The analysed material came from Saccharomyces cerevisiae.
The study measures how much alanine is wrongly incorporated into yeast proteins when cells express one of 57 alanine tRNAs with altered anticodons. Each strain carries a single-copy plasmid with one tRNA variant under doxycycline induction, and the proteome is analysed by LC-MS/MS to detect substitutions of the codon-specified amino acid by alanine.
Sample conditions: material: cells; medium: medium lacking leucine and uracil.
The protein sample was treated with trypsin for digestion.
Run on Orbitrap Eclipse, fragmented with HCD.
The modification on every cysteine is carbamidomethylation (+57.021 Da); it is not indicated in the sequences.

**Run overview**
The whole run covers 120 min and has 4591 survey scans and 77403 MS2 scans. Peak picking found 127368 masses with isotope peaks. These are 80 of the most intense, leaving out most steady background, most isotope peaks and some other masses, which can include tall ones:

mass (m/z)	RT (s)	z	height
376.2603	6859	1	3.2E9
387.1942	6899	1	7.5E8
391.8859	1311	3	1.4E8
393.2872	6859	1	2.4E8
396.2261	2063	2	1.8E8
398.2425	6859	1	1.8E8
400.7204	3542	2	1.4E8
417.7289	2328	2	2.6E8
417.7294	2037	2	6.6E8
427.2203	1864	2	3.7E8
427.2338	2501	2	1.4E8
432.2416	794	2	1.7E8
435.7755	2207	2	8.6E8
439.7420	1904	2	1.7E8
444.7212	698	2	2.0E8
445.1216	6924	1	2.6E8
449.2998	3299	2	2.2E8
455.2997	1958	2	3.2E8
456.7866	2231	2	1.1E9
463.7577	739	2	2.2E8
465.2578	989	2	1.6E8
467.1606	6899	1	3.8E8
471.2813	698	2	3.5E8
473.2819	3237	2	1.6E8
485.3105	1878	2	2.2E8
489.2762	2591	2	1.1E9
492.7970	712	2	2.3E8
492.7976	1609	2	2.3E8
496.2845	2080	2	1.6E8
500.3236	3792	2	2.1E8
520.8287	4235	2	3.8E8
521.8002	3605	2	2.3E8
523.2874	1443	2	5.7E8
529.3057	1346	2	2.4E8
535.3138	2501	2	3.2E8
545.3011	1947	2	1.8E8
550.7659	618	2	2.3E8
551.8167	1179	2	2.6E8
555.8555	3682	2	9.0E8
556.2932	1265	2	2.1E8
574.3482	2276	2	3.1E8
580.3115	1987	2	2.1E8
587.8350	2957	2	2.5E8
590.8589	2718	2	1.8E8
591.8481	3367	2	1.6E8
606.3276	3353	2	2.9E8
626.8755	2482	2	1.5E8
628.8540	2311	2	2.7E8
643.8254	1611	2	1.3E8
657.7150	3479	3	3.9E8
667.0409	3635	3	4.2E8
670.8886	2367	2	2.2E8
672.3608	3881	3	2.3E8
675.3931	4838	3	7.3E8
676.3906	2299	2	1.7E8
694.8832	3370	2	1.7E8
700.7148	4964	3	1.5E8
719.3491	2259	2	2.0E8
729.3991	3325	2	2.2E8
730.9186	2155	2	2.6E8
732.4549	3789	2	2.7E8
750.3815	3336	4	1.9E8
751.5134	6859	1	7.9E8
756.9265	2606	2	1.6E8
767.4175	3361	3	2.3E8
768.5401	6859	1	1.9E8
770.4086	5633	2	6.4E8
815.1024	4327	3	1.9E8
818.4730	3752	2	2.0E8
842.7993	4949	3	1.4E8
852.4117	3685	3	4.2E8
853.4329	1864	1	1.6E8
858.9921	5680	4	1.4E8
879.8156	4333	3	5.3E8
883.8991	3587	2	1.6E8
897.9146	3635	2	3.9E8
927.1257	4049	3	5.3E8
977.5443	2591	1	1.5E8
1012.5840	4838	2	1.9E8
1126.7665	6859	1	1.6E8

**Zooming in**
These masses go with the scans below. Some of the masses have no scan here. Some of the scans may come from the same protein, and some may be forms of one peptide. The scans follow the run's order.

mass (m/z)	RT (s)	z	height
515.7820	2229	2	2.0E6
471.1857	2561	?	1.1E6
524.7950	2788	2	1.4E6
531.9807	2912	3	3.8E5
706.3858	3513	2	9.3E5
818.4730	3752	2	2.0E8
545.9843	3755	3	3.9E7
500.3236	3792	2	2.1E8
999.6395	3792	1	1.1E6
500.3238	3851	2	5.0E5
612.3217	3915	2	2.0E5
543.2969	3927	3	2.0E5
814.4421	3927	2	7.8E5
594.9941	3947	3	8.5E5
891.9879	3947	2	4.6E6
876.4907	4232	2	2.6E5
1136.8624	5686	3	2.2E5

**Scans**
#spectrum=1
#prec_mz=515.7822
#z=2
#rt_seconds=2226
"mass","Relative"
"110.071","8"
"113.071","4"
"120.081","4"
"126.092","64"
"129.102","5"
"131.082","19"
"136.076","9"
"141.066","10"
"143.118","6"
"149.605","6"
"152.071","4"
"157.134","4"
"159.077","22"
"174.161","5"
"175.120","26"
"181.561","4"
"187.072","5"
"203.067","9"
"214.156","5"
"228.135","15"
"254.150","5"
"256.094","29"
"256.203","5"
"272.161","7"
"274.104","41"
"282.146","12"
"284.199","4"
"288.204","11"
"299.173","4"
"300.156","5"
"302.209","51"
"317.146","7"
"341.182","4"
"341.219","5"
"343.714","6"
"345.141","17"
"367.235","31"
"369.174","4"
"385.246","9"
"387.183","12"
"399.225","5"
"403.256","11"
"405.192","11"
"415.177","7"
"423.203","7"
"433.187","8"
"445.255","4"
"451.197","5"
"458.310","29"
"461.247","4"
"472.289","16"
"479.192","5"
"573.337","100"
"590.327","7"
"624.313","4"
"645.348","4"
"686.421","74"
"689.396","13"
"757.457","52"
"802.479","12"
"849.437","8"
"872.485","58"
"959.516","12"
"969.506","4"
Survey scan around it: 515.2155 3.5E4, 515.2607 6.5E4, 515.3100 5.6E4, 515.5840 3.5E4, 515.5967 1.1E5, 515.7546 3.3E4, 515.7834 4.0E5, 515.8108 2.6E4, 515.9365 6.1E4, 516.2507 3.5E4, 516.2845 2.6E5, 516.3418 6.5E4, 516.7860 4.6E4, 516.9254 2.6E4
Best match: ASDALDK[+42.0106]IR, very high
Fragment assignments: {"y4": 573.34, "y5": 686.42, "immonium K(ac)-NH3": 126.09, "y7": 872.49, "y6": 757.46, "b3": 274.10, "y3": 458.31, "b3-H2O": 256.09, "y1": 175.12, "b2": 159.08, "a2": 131.08, "b4": 345.14, "y8": 959.52, "y2": 288.20, "b2-H2O": 141.07, "int SD": 203.07, "a4": 317.15, "immonium K(ac)": 143.12, "y5++": 343.71, "int K[+42.0106]I-CO": 256.20, "int DA": 187.07, "int LDK[+42.0106]": 399.23, "int DAL": 300.16, "int K[+42.0106]I": 284.20}

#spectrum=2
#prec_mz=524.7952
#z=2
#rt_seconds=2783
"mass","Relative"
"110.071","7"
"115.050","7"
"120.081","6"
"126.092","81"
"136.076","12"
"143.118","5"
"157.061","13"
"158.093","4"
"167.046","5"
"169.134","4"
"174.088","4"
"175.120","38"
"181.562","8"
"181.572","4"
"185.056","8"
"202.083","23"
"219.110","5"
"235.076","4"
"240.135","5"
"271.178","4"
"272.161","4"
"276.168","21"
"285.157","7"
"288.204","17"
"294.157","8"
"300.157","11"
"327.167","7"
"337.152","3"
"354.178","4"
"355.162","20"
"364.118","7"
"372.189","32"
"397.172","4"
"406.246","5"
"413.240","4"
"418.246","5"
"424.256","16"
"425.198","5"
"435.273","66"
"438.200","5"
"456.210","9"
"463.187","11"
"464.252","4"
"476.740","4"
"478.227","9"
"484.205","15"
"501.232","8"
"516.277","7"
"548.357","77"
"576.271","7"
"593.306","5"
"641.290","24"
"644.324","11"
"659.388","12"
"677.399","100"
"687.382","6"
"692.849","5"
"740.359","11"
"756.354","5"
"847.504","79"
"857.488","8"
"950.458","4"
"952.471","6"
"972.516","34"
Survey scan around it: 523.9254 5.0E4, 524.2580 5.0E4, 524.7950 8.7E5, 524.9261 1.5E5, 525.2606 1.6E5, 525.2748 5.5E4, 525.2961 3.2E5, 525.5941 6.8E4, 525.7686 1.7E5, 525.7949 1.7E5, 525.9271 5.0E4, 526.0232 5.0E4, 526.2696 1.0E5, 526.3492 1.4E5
Best match: SNK[+42.0106]EIFLR, very high
Fragment assignments: {"y5": 677.40, "immonium K(ac)-NH3": 126.09, "y6": 847.50, "y4": 548.36, "y3": 435.27, "y1": 175.12, "b3": 372.19, "b2": 202.08, "b3-NH3": 355.16, "y2": 288.20, "y6++": 424.26, "b4-NH3": 484.21, "y5-H2O": 659.39, "int K[+42.0106]E": 300.16, "b2-NH3": 185.06, "b4": 501.23, "int NK[+42.0106]": 285.16, "precursor-NH3++": 516.28, "immonium F": 120.08, "immonium K(ac)": 143.12, "y3-NH3": 418.25, "int K[+42.0106]EI": 413.24, "int K[+42.0106]E-CO": 272.16, "a2": 174.09, "y2-NH3": 271.18, "y1-NH3": 158.09, "b3-H2O": 354.18}

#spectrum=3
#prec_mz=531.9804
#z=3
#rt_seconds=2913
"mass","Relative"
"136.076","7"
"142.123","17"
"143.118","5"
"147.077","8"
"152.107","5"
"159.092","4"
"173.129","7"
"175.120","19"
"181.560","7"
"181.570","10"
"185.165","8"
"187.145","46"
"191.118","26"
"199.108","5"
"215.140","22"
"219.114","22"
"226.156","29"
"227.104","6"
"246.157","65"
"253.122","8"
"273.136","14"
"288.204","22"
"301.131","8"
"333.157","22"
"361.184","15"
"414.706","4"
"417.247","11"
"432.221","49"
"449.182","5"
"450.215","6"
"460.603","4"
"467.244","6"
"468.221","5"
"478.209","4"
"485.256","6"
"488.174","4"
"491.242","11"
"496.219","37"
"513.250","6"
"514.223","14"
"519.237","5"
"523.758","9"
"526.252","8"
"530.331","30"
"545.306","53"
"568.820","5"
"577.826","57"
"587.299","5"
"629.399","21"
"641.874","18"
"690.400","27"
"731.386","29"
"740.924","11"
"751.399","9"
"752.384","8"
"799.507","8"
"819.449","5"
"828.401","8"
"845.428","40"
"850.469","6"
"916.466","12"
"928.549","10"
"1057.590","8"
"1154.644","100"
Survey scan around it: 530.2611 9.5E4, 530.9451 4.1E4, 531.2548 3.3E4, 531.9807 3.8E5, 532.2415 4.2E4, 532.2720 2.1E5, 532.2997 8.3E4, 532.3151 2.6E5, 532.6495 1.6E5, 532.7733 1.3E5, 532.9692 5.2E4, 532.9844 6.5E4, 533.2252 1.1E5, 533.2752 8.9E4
Best match: ITPKPEEK[+42.0106]VLEIR, very high
Fragment assignments: {"y9": 1154.64, "y9++": 577.83, "a2": 187.15, "y4": 530.33, "y11++": 690.40, "y2": 288.20, "b2": 215.14, "y5": 629.40, "y1": 175.12, "y10++": 641.87, "y3": 417.25, "y12++": 740.92, "y7": 928.55, "int PKPEEK[+42.0106]": 751.40, "y8": 1057.59, "int PEEK[+42.0106]": 526.25, "y6": 799.51, "immonium K(ac)": 143.12, "y9-H2O++": 568.82, "y11+++": 460.60}

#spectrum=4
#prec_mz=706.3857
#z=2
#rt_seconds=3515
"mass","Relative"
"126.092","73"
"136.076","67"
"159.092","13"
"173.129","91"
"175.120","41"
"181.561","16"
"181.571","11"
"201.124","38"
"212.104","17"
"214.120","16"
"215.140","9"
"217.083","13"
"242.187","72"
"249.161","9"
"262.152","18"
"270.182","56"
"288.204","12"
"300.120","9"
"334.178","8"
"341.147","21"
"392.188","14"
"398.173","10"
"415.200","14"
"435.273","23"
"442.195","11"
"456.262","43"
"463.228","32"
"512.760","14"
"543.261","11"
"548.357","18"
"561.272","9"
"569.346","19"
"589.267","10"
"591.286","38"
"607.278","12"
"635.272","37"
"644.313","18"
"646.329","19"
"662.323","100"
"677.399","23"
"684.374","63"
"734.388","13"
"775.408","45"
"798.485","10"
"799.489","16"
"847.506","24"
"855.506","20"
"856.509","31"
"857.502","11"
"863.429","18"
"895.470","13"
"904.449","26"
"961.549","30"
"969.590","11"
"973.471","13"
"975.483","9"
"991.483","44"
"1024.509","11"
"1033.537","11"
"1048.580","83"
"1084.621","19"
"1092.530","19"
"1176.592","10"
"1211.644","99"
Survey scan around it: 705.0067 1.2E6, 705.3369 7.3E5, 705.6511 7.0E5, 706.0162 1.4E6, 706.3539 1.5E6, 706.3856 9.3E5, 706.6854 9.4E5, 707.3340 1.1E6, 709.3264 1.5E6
Compared with scan 2, the neutral mass is about 363.18 Da heavier. The peaks in common include scan 2's y1, y2, y3, y4, y5 and y6.
Best match: TVYSNK[+42.0106]EIFLR, very high
Fragment assignments: {"y9": 1211.64, "a2": 173.13, "y8": 1048.58, "immonium K(ac)-NH3": 126.09, "immonium Y": 136.08, "y1": 175.12, "b2": 201.12, "y7": 961.55, "y6": 847.51, "y5": 677.40, "y3": 435.27, "y4": 548.36, "y2": 288.20}

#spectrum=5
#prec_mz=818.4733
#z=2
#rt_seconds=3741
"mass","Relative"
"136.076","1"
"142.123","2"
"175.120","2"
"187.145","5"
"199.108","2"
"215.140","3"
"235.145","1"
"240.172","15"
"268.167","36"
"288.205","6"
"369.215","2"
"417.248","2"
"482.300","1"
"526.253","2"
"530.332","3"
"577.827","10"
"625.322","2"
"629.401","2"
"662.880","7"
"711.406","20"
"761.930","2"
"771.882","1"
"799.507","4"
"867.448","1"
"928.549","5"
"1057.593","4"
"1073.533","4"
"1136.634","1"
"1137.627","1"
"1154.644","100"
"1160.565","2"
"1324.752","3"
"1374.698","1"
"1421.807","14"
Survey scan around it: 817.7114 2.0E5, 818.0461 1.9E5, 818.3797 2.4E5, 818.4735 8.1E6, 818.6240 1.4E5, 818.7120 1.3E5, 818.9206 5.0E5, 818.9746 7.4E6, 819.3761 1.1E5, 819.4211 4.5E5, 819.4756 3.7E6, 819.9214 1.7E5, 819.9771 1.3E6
Compared with scan 3, the neutral mass is about 42.01 Da heavier. Shared peaks include scan 3's y3, y4, y5, y6, y7, y8, y9 and y9++. Shifted by that mass, divided by the ion's charge: that scan's y10++ to 662.88, y11++ to 711.41, y12++ to 761.93.
Best match: ITPK[+42.0106]PEEK[+42.0106]VLEIR, high
Fragment assignments: {"y9": 1154.64, "int PK[+42.0106]": 268.17, "y11++": 711.41, "int PK[+42.0106]-CO": 240.17, "y11": 1421.81, "y9++": 577.83, "y10++": 662.88, "y2": 288.21, "a2": 187.15, "y7": 928.55, "y6": 799.51, "y8": 1057.59, "y10": 1324.75, "b2": 215.14, "y4": 530.33, "y12++": 761.93, "y1": 175.12, "int TPK[+42.0106]": 369.22, "y5": 629.40, "y3": 417.25, "int PEEK[+42.0106]V": 625.32, "int K[+42.0106]PEE": 526.25, "int TP": 199.11, "y9-NH3": 1137.63, "b4": 482.30, "y9-H2O": 1136.63}

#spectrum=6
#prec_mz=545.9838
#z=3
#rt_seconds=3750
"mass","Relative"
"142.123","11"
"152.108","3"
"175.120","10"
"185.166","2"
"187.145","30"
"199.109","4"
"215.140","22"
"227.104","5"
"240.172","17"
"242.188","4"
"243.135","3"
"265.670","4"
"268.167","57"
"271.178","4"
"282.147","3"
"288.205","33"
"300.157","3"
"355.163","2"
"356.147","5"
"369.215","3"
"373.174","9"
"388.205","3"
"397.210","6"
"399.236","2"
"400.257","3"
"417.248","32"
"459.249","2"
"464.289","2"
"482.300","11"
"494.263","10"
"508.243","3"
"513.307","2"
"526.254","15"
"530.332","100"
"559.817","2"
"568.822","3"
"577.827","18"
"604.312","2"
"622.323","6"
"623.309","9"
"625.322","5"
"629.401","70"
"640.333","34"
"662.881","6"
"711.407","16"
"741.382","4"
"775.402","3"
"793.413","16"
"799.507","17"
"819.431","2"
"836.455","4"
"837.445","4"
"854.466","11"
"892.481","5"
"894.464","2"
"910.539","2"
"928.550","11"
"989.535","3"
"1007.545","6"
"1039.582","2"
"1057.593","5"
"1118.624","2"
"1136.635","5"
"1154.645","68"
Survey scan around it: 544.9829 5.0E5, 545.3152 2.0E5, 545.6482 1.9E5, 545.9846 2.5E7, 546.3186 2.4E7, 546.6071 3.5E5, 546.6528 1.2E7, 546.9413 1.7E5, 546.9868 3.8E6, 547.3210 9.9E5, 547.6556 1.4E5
Same neutral mass as scan 5, in a different charge state and at about the same time. Shared peaks include scan 5's y5, y6, y7, y8, y9, y9++, y10++ and y11++.
Best match: ITPK[+42.0106]PEEK[+42.0106]VLEIR, high
Fragment assignments: {"y4": 530.33, "y5": 629.40, "y9": 1154.65, "int PK[+42.0106]": 268.17, "y2": 288.21, "y3": 417.25, "a2": 187.15, "b2": 215.14, "y9++": 577.83, "y6": 799.51, "int PK[+42.0106]-CO": 240.17, "int PK[+42.0106]PEEK[+42.0106]": 793.41, "y11++": 711.41, "int K[+42.0106]PEE": 526.25, "b4": 482.30, "y7": 928.55, "y1": 175.12, "int PK[+42.0106]PE": 494.26, "int PK[+42.0106]PEE": 623.31, "b8": 1007.55, "y10++": 662.88, "int K[+42.0106]PE": 397.21, "int PEEK[+42.0106]V": 625.32, "int PE": 227.10, "int PEE": 356.15, "y8": 1057.59, "y9-H2O": 1136.64, "b7": 837.45, "y4++": 265.67, "int TP": 199.11, "y2-NH3": 271.18, "y6++": 400.26, "int TPK[+42.0106]": 369.22, "int EK[+42.0106]-H2O": 282.15, "y9-H2O++": 568.82, "int EK[+42.0106]": 300.16, "int LE": 243.14, "b8-H2O": 989.54, "y7-H2O": 910.54, "y3-H2O": 399.24, "y8-H2O": 1039.58, "b4-H2O": 464.29, "b7-H2O": 819.43, "y4-NH3": 513.31}

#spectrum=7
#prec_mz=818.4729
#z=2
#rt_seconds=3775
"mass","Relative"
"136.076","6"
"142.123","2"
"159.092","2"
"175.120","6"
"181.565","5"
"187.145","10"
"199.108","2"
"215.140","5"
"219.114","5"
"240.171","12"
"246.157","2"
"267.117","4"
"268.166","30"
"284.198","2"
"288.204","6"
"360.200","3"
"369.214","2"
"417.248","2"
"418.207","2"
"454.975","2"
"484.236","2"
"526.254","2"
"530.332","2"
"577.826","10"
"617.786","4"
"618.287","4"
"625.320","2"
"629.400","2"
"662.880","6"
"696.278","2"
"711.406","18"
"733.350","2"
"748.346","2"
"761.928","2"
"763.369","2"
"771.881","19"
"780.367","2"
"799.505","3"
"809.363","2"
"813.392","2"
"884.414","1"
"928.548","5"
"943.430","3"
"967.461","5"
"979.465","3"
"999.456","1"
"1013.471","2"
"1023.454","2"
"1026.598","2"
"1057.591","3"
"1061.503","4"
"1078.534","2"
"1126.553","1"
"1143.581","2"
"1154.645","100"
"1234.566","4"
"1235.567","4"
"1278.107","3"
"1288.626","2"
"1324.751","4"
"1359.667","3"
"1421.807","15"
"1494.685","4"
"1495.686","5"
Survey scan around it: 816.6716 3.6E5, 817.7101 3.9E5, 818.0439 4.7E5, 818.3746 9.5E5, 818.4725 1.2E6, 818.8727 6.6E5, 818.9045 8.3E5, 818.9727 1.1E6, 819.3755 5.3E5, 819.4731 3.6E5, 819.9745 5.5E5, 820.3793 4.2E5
The same precursor as scan 5. Recurring here: scan 5's y8, y9, y9++, y10, y10++, y11, y11++ and y12++.
Best match: ITPK[+42.0106]PEEK[+42.0106]VLEIR, high
Fragment assignments: {"y9": 1154.65, "int PK[+42.0106]": 268.17, "y11++": 711.41, "y11": 1421.81, "int PK[+42.0106]-CO": 240.17, "y9++": 577.83, "a2": 187.15, "y1": 175.12, "y10++": 662.88, "y2": 288.20, "b2": 215.14, "y7": 928.55, "y10": 1324.75, "y6": 799.51, "y8": 1057.59, "y5": 629.40, "y4": 530.33, "int K[+42.0106]PEE": 526.25, "int TP": 199.11, "int TPK[+42.0106]": 369.21, "y12++": 761.93, "a3": 284.20, "y3": 417.25, "int PEEK[+42.0106]V": 625.32}

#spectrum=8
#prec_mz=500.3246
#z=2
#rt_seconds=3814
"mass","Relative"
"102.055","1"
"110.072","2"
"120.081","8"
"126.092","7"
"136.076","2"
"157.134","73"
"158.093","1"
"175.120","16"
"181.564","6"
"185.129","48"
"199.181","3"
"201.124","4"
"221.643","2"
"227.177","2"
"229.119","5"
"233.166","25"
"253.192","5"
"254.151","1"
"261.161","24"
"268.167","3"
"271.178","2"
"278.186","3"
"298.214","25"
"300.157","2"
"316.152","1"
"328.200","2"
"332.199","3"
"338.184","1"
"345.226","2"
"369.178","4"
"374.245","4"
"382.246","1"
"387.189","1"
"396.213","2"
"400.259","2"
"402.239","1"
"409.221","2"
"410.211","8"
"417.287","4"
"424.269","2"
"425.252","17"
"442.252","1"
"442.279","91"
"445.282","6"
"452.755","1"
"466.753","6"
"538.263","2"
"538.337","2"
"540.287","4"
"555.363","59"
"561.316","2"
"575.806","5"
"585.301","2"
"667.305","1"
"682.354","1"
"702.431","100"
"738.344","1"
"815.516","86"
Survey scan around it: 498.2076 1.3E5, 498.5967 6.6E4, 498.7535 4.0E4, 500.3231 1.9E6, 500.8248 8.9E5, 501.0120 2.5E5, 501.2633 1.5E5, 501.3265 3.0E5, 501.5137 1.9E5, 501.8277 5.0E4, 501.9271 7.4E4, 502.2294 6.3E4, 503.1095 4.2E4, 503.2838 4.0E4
Best match: AILFIPK[+42.0106]R, very high
Fragment assignments: {"y5": 702.43, "y3": 442.28, "y6": 815.52, "a2": 157.13, "y4": 555.36, "b2": 185.13, "b3": 298.21, "int LF-CO": 233.17, "int LF": 261.16, "y3-NH3": 425.25, "y1": 175.12, "immonium F": 120.08, "immonium K(ac)-NH3": 126.09, "b4": 445.28, "a4": 417.29, "int ILF": 374.25, "y4++": 278.19, "int PK[+42.0106]": 268.17, "int IL-CO": 199.18, "y3-H2O": 424.27, "y2": 345.23, "y4-NH3": 538.34, "int IL": 227.18, "y2-NH3": 328.20, "y1-NH3": 158.09}
Looks chimeric with: RGELEPHLFAIAEEAYR (4+), giving y2 338.18, y3 409.22, y4 538.26, b5 585.30, y5 667.31, b6 682.35, y6 738.34

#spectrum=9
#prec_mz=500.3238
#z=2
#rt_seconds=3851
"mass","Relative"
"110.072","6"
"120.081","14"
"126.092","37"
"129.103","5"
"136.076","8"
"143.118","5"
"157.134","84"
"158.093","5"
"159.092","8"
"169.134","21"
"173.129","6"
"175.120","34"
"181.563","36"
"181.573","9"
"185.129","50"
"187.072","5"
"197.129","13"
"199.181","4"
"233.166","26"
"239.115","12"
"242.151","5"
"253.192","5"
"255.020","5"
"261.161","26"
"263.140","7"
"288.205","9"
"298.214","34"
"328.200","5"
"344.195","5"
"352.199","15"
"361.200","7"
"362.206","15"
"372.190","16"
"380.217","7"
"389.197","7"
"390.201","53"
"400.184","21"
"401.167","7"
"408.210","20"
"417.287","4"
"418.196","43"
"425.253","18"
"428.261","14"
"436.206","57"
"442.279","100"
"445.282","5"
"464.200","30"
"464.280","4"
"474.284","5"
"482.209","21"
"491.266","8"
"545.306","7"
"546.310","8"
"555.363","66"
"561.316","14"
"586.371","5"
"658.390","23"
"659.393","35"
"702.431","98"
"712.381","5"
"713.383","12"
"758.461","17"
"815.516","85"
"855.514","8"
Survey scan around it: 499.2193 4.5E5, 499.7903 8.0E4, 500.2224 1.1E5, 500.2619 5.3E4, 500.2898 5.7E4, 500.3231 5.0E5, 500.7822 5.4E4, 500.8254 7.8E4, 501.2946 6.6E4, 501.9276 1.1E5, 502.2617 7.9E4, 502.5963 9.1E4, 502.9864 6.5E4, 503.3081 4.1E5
The same precursor as scan 8. The peaks in common include that scan's b2, b3, b4, y1, y3, y4, y5 and y6.
Best match: AILFIPK[+42.0106]R, very high
Fragment assignments: {"y3": 442.28, "y5": 702.43, "y6": 815.52, "a2": 157.13, "y4": 555.36, "b2": 185.13, "immonium K(ac)-NH3": 126.09, "y1": 175.12, "b3": 298.21, "int LF-CO": 233.17, "int LF": 261.16, "y3-NH3": 425.25, "immonium F": 120.08, "y2-NH3": 328.20, "immonium K(ac)": 143.12, "b4": 445.28, "y1-NH3": 158.09, "a4": 417.29}

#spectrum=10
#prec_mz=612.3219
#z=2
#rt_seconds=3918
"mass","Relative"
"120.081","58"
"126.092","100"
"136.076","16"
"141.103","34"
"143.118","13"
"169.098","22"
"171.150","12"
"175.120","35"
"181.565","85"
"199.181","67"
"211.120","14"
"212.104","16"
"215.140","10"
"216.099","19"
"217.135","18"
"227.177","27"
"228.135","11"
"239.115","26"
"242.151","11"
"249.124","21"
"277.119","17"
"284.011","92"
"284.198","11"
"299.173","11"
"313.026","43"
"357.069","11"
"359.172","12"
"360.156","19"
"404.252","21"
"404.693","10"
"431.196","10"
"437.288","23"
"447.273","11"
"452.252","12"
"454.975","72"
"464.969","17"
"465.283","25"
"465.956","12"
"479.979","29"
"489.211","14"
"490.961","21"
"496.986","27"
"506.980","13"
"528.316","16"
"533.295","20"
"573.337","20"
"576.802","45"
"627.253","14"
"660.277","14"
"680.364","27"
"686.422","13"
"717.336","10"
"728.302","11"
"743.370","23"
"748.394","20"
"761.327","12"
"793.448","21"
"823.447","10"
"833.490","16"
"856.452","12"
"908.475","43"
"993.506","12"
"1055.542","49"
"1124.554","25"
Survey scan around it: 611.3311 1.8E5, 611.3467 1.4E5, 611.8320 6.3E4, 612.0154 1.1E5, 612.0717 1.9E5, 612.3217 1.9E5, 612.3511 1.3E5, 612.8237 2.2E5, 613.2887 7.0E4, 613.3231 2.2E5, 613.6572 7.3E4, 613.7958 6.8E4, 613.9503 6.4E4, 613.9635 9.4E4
Best match: APFDLFESK[+42.0106]K, low; APFDLFESKK[+42.0106], low
Fragment assignments, assuming the first: {"immonium K(ac)-NH3": 126.09, "immonium F": 120.08, "y8": 1055.54, "y9++": 576.80, "y7": 908.48, "a2": 141.10, "y5": 680.36, "b2": 169.10, "y6": 793.45, "y3": 404.25, "y4": 533.30, "int PFD": 360.16, "immonium K(ac)": 143.12, "b4": 431.20}

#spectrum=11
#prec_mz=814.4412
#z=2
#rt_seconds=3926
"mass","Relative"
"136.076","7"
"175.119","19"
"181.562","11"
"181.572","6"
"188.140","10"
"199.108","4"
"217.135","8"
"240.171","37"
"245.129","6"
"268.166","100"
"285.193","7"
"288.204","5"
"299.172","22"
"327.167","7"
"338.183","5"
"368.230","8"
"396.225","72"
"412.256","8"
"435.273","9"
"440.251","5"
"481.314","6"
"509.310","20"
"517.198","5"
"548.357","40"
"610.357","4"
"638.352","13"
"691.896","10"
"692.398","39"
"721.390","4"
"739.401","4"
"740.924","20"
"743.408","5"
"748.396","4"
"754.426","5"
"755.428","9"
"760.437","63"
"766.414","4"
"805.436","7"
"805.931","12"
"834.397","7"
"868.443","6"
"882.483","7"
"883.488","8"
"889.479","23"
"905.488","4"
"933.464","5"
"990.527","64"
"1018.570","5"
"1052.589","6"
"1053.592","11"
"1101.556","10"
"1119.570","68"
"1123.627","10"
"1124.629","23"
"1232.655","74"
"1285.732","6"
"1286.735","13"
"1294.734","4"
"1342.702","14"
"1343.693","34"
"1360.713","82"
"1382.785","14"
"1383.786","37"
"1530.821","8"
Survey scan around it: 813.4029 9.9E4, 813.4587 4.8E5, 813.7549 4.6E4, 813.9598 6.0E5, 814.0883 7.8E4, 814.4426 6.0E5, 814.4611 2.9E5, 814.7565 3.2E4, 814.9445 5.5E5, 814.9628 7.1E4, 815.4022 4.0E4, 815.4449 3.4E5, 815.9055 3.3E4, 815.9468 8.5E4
Best match: PK[+42.0106]QLETEPDLFIR, very high
Fragment assignments: {"b2": 268.17, "y11": 1360.71, "y10": 1232.66, "b3": 396.23, "y9": 1119.57, "y8": 990.53, "y6": 760.44, "y4": 548.36, "a2": 240.17, "y11-NH3": 1343.69, "y7": 889.48, "int K[+42.0106]Q": 299.17, "b4": 509.31, "y1": 175.12, "y11-H2O": 1342.70, "b5": 638.35, "precursor-NH3++": 805.93, "y9-H2O": 1101.56, "y3": 435.27, "a3": 368.23, "y12": 1530.82, "int K[+42.0106]QL": 412.26, "precursor-H2O++": 805.44, "b7": 868.44, "a4": 481.31, "y2": 288.20, "y6-NH3": 743.41, "b6": 739.40, "b6-H2O": 721.39, "a5": 610.36}

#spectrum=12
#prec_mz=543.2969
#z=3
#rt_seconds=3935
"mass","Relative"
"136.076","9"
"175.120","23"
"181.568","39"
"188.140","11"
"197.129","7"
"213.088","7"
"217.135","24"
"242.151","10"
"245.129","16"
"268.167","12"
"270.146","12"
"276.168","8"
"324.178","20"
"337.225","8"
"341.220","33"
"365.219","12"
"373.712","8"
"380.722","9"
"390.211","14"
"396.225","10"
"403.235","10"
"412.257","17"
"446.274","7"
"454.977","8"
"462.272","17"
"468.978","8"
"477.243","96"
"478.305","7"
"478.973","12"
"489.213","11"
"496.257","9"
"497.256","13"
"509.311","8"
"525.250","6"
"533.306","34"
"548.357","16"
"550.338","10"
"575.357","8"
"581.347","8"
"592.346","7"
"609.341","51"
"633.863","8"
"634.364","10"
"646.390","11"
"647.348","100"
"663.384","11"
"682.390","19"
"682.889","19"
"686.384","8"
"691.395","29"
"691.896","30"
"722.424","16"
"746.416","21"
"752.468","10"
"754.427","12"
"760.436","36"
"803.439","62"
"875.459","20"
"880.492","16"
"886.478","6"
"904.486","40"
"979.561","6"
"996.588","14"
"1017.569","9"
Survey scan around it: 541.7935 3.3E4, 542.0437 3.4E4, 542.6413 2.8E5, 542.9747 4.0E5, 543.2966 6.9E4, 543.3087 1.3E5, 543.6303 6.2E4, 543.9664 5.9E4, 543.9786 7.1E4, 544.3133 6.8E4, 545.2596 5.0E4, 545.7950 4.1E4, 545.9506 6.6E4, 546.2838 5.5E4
Same neutral mass as scan 11, at another charge and at about the same time. Recurring here: scan 11's b2, b3, b4, y1, y4 and y6.
Best match: PK[+42.0106]QLETEPDLFIR, high
Fragment assignments: {"y6": 760.44, "y1": 175.12, "y4": 548.36, "b2": 268.17, "y5": 663.38, "b3": 396.23, "y6++": 380.72, "b4": 509.31}

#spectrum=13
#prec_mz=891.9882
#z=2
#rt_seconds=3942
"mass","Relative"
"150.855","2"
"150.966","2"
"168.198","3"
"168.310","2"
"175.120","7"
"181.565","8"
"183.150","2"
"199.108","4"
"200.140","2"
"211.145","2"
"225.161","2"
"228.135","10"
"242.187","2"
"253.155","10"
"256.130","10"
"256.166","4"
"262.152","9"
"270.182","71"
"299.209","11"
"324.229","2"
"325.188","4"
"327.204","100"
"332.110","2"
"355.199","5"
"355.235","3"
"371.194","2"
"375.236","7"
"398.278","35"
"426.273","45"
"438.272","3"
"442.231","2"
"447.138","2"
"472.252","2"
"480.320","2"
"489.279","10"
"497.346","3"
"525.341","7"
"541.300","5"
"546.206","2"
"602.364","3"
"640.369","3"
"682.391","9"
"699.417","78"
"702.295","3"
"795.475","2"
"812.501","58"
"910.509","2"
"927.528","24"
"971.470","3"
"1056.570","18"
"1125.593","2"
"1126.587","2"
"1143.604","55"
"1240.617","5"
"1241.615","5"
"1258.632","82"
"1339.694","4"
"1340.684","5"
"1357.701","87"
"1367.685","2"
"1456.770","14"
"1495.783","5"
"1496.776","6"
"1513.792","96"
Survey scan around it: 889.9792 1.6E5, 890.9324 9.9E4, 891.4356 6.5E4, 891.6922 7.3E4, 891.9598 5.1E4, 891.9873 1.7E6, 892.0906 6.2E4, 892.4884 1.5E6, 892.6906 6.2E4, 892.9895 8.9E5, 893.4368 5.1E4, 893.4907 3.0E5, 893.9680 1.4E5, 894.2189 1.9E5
Best match: VK[+42.0106]GVVDSEDLPLNLSR, very high
Fragment assignments: {"b3": 327.20, "y14": 1513.79, "y12": 1357.70, "y11": 1258.63, "y6": 699.42, "b2": 270.18, "y7": 812.50, "y10": 1143.60, "b4": 426.27, "a4": 398.28, "y8": 927.53, "y9": 1056.57, "y13": 1456.77, "a3": 299.21, "int K[+42.0106]G": 228.14, "y4": 489.28, "b2-NH3": 253.16, "y2": 262.15, "y6-NH3": 682.39, "y1": 175.12, "b5": 525.34, "y3": 375.24, "y14-NH3": 1496.78, "y11-NH3": 1241.62, "y11-H2O": 1240.62, "y12-NH3": 1340.68, "y14-H2O": 1495.78, "int GVV": 256.17, "int PLN": 325.19, "y12-H2O": 1339.69, "a5": 497.35, "y5": 602.36, "b9": 971.47, "int LPLN": 438.27, "b6": 640.37, "int DSED": 447.14, "y7-NH3": 795.48, "y10-NH3": 1126.59, "a2": 242.19, "y10-H2O": 1125.59, "y4-NH3": 472.25, "int LPL": 324.23, "int K[+42.0106]G-CO": 200.14, "int GVVD": 371.19, "int LP-CO": 183.15, "int DSE": 332.11, "y8-NH3": 910.51, "int LP": 211.15}

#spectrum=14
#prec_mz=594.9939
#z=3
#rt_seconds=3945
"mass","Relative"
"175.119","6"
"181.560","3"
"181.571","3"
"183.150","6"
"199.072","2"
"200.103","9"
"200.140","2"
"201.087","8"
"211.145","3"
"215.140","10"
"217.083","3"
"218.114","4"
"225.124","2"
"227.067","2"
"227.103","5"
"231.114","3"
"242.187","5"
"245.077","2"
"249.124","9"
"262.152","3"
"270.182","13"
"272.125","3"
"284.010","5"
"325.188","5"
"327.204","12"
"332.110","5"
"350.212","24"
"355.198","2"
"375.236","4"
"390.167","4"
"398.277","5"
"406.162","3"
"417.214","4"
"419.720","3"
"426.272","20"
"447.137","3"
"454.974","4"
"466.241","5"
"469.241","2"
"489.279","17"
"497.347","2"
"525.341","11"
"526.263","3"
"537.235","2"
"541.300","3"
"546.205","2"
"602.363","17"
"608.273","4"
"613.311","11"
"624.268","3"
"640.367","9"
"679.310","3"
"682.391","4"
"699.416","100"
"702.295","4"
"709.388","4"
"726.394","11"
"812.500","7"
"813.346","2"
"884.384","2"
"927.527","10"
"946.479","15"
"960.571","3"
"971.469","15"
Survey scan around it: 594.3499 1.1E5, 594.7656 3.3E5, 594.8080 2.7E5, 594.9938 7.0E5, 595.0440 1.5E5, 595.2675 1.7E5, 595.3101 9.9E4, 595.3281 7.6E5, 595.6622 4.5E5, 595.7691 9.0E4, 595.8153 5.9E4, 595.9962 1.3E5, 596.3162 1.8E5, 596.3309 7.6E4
The same neutral mass as scan 13, in a different charge state and at about the same time. Recurring here: scan 13's y1, y2, y3, y4, y5, y6, y7 and y8.
Best match: VK[+42.0106]GVVDSEDLPLNLSR, very high
Fragment assignments: {"y6": 699.42, "y6++": 350.21, "b4": 426.27, "y4": 489.28, "y5": 602.36, "b9": 971.47, "b2": 270.18, "b3": 327.20, "b5": 525.34, "y8": 927.53, "b6": 640.37, "y7": 812.50, "int LP-CO": 183.15, "y1": 175.12, "a4": 398.28, "int PLN": 325.19, "int DSE": 332.11, "a2": 242.19, "y6-NH3": 682.39, "b7-H2O": 709.39, "y3": 375.24, "int DSED": 447.14, "b8-H2O++": 419.72, "int LP": 211.15, "int SE": 217.08, "y2": 262.15, "int SE-H2O": 199.07, "int ED": 245.08, "b7-H2O++": 355.20, "a5": 497.35, "int ED-H2O": 227.07}

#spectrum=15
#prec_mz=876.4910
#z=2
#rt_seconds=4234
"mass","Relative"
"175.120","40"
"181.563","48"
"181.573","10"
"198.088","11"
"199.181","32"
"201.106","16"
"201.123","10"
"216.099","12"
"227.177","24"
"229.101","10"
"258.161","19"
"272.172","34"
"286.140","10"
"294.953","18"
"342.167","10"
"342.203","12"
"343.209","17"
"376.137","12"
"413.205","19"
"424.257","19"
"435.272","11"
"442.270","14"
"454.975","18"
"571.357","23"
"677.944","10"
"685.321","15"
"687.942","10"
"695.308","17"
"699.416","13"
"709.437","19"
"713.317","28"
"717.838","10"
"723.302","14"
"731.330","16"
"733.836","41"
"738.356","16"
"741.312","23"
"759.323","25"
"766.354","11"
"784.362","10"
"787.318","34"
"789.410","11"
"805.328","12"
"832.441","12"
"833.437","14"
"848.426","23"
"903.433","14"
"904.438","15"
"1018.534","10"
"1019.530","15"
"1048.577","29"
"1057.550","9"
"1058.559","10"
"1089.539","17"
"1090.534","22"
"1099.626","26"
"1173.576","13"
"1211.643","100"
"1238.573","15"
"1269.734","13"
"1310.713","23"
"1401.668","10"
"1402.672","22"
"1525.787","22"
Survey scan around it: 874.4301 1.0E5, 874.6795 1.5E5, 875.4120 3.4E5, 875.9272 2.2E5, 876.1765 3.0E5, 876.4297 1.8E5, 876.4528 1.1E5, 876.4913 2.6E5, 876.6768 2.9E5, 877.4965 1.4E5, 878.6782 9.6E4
Against scan 4, this peptide measures about 340.21 Da heavier. Shared peaks include that scan's y1, y3, y8 and y9.
Best match: IINTVYSNK[+42.0106]EIFLR, moderate
Fragment assignments: {"y9": 1211.64, "y1": 175.12, "a2": 199.18, "y8": 1048.58, "b2": 227.18, "y10": 1310.71, "y12": 1525.79, "b4-H2O": 424.26, "b4": 442.27, "y3": 435.27, "b9-NH3": 1058.56}

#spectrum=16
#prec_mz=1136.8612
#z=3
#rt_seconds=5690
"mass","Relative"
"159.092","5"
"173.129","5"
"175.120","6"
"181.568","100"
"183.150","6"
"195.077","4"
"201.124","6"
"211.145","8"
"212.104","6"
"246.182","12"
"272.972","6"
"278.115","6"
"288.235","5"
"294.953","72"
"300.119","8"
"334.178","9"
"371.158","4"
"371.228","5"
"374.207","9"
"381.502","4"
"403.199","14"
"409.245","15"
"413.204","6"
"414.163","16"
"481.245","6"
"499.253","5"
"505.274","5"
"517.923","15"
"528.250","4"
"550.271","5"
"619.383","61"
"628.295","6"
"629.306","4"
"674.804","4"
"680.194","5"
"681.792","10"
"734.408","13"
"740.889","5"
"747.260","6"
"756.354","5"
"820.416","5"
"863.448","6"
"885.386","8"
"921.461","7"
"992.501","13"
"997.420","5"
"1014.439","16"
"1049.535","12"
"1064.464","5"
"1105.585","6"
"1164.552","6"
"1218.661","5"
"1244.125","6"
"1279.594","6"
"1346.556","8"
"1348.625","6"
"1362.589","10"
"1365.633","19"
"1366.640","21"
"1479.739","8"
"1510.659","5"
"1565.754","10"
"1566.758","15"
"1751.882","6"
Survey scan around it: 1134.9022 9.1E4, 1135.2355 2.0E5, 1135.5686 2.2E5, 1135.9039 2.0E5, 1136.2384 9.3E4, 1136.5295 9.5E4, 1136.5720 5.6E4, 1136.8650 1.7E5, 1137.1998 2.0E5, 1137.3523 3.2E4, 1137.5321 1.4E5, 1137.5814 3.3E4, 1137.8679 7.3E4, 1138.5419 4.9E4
Best match: NPSDITQEEYNAFYK[+42.0106]SISNDWEDPLYVK with an M+1 precursor, moderate; NPSDITQEEYNAFYK[+42.0106]SISN[+0.9840]DWEDPLYVK, very low
Fragment assignments, assuming the first: {"y5": 619.38, "y11 13C": 1366.64, "y11": 1365.63, "b9": 1014.44, "b4": 414.16, "y13 13C": 1566.76, "y3": 409.25, "y6": 734.41, "y8": 1049.54, "y2": 246.18, "b12": 1362.59, "y13": 1565.75, "int PLY": 374.21, "int PSD": 300.12, "int FYK[+42.0106]": 481.25, "y9": 1164.55, "int PSDI": 413.20, "b6": 628.30, "b2": 212.10, "y7": 863.45, "immonium W": 159.09, "b9-NH3": 997.42, "b7": 756.35, "int K[+42.0106]SI": 371.23, "b2-NH3": 195.08, "y11-NH3++": 674.80}

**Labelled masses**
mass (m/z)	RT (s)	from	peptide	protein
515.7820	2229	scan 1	ASDALDK[+42.0106]IR	HSC82 (or a close relative)
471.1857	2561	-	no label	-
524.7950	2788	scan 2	SNK[+42.0106]EIFLR	HSC82 (or a close relative)
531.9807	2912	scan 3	ITPKPEEK[+42.0106]VLEIR	HSC82
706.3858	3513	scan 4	TVYSNK[+42.0106]EIFLR	HSC82 (or a close relative)
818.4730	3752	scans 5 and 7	ITPK[+42.0106]PEEK[+42.0106]VLEIR	HSC82
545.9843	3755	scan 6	ITPK[+42.0106]PEEK[+42.0106]VLEIR	HSC82
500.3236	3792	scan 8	AILFIPK[+42.0106]R	HSC82 (or a close relative)
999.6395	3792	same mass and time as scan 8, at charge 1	AILFIPK[+42.0106]R	HSC82 (or a close relative)
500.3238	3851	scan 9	AILFIPK[+42.0106]R	HSC82 (or a close relative)
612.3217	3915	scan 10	APFDLFESK[+42.0106]K (site uncertain)	HSC82 (or a close relative)
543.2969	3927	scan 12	PK[+42.0106]QLETEPDLFIR	HSC82 (or a close relative)
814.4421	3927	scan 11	PK[+42.0106]QLETEPDLFIR	HSC82 (or a close relative)
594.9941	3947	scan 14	VK[+42.0106]GVVDSEDLPLNLSR	HSC82 (or a close relative)
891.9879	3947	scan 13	VK[+42.0106]GVVDSEDLPLNLSR	HSC82 (or a close relative)
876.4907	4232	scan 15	IINTVYSNK[+42.0106]EIFLR (uncertain)	HSC82 (or a close relative), if the peptide is right
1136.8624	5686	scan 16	NPSDITQEEYNAFYK[+42.0106]SISNDWEDPLYVK with an M+1 precursor (uncertain)	HSC82 (or a close relative)

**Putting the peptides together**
- Scans 1, 2, 3, 4, 5, 6, 7, 8, 9, 10, 11, 12, 13, 14 and 16: 9 peptides of ATP-dependent molecular chaperone HSC82 (HSC82, P15108). These scans cover residues 22-32, 38-46, 53-78, 276-303, 315-332 and 361-376 of its 705 residues. 8 of the peptides could also come from a close relative. Scan 15 may belong here too.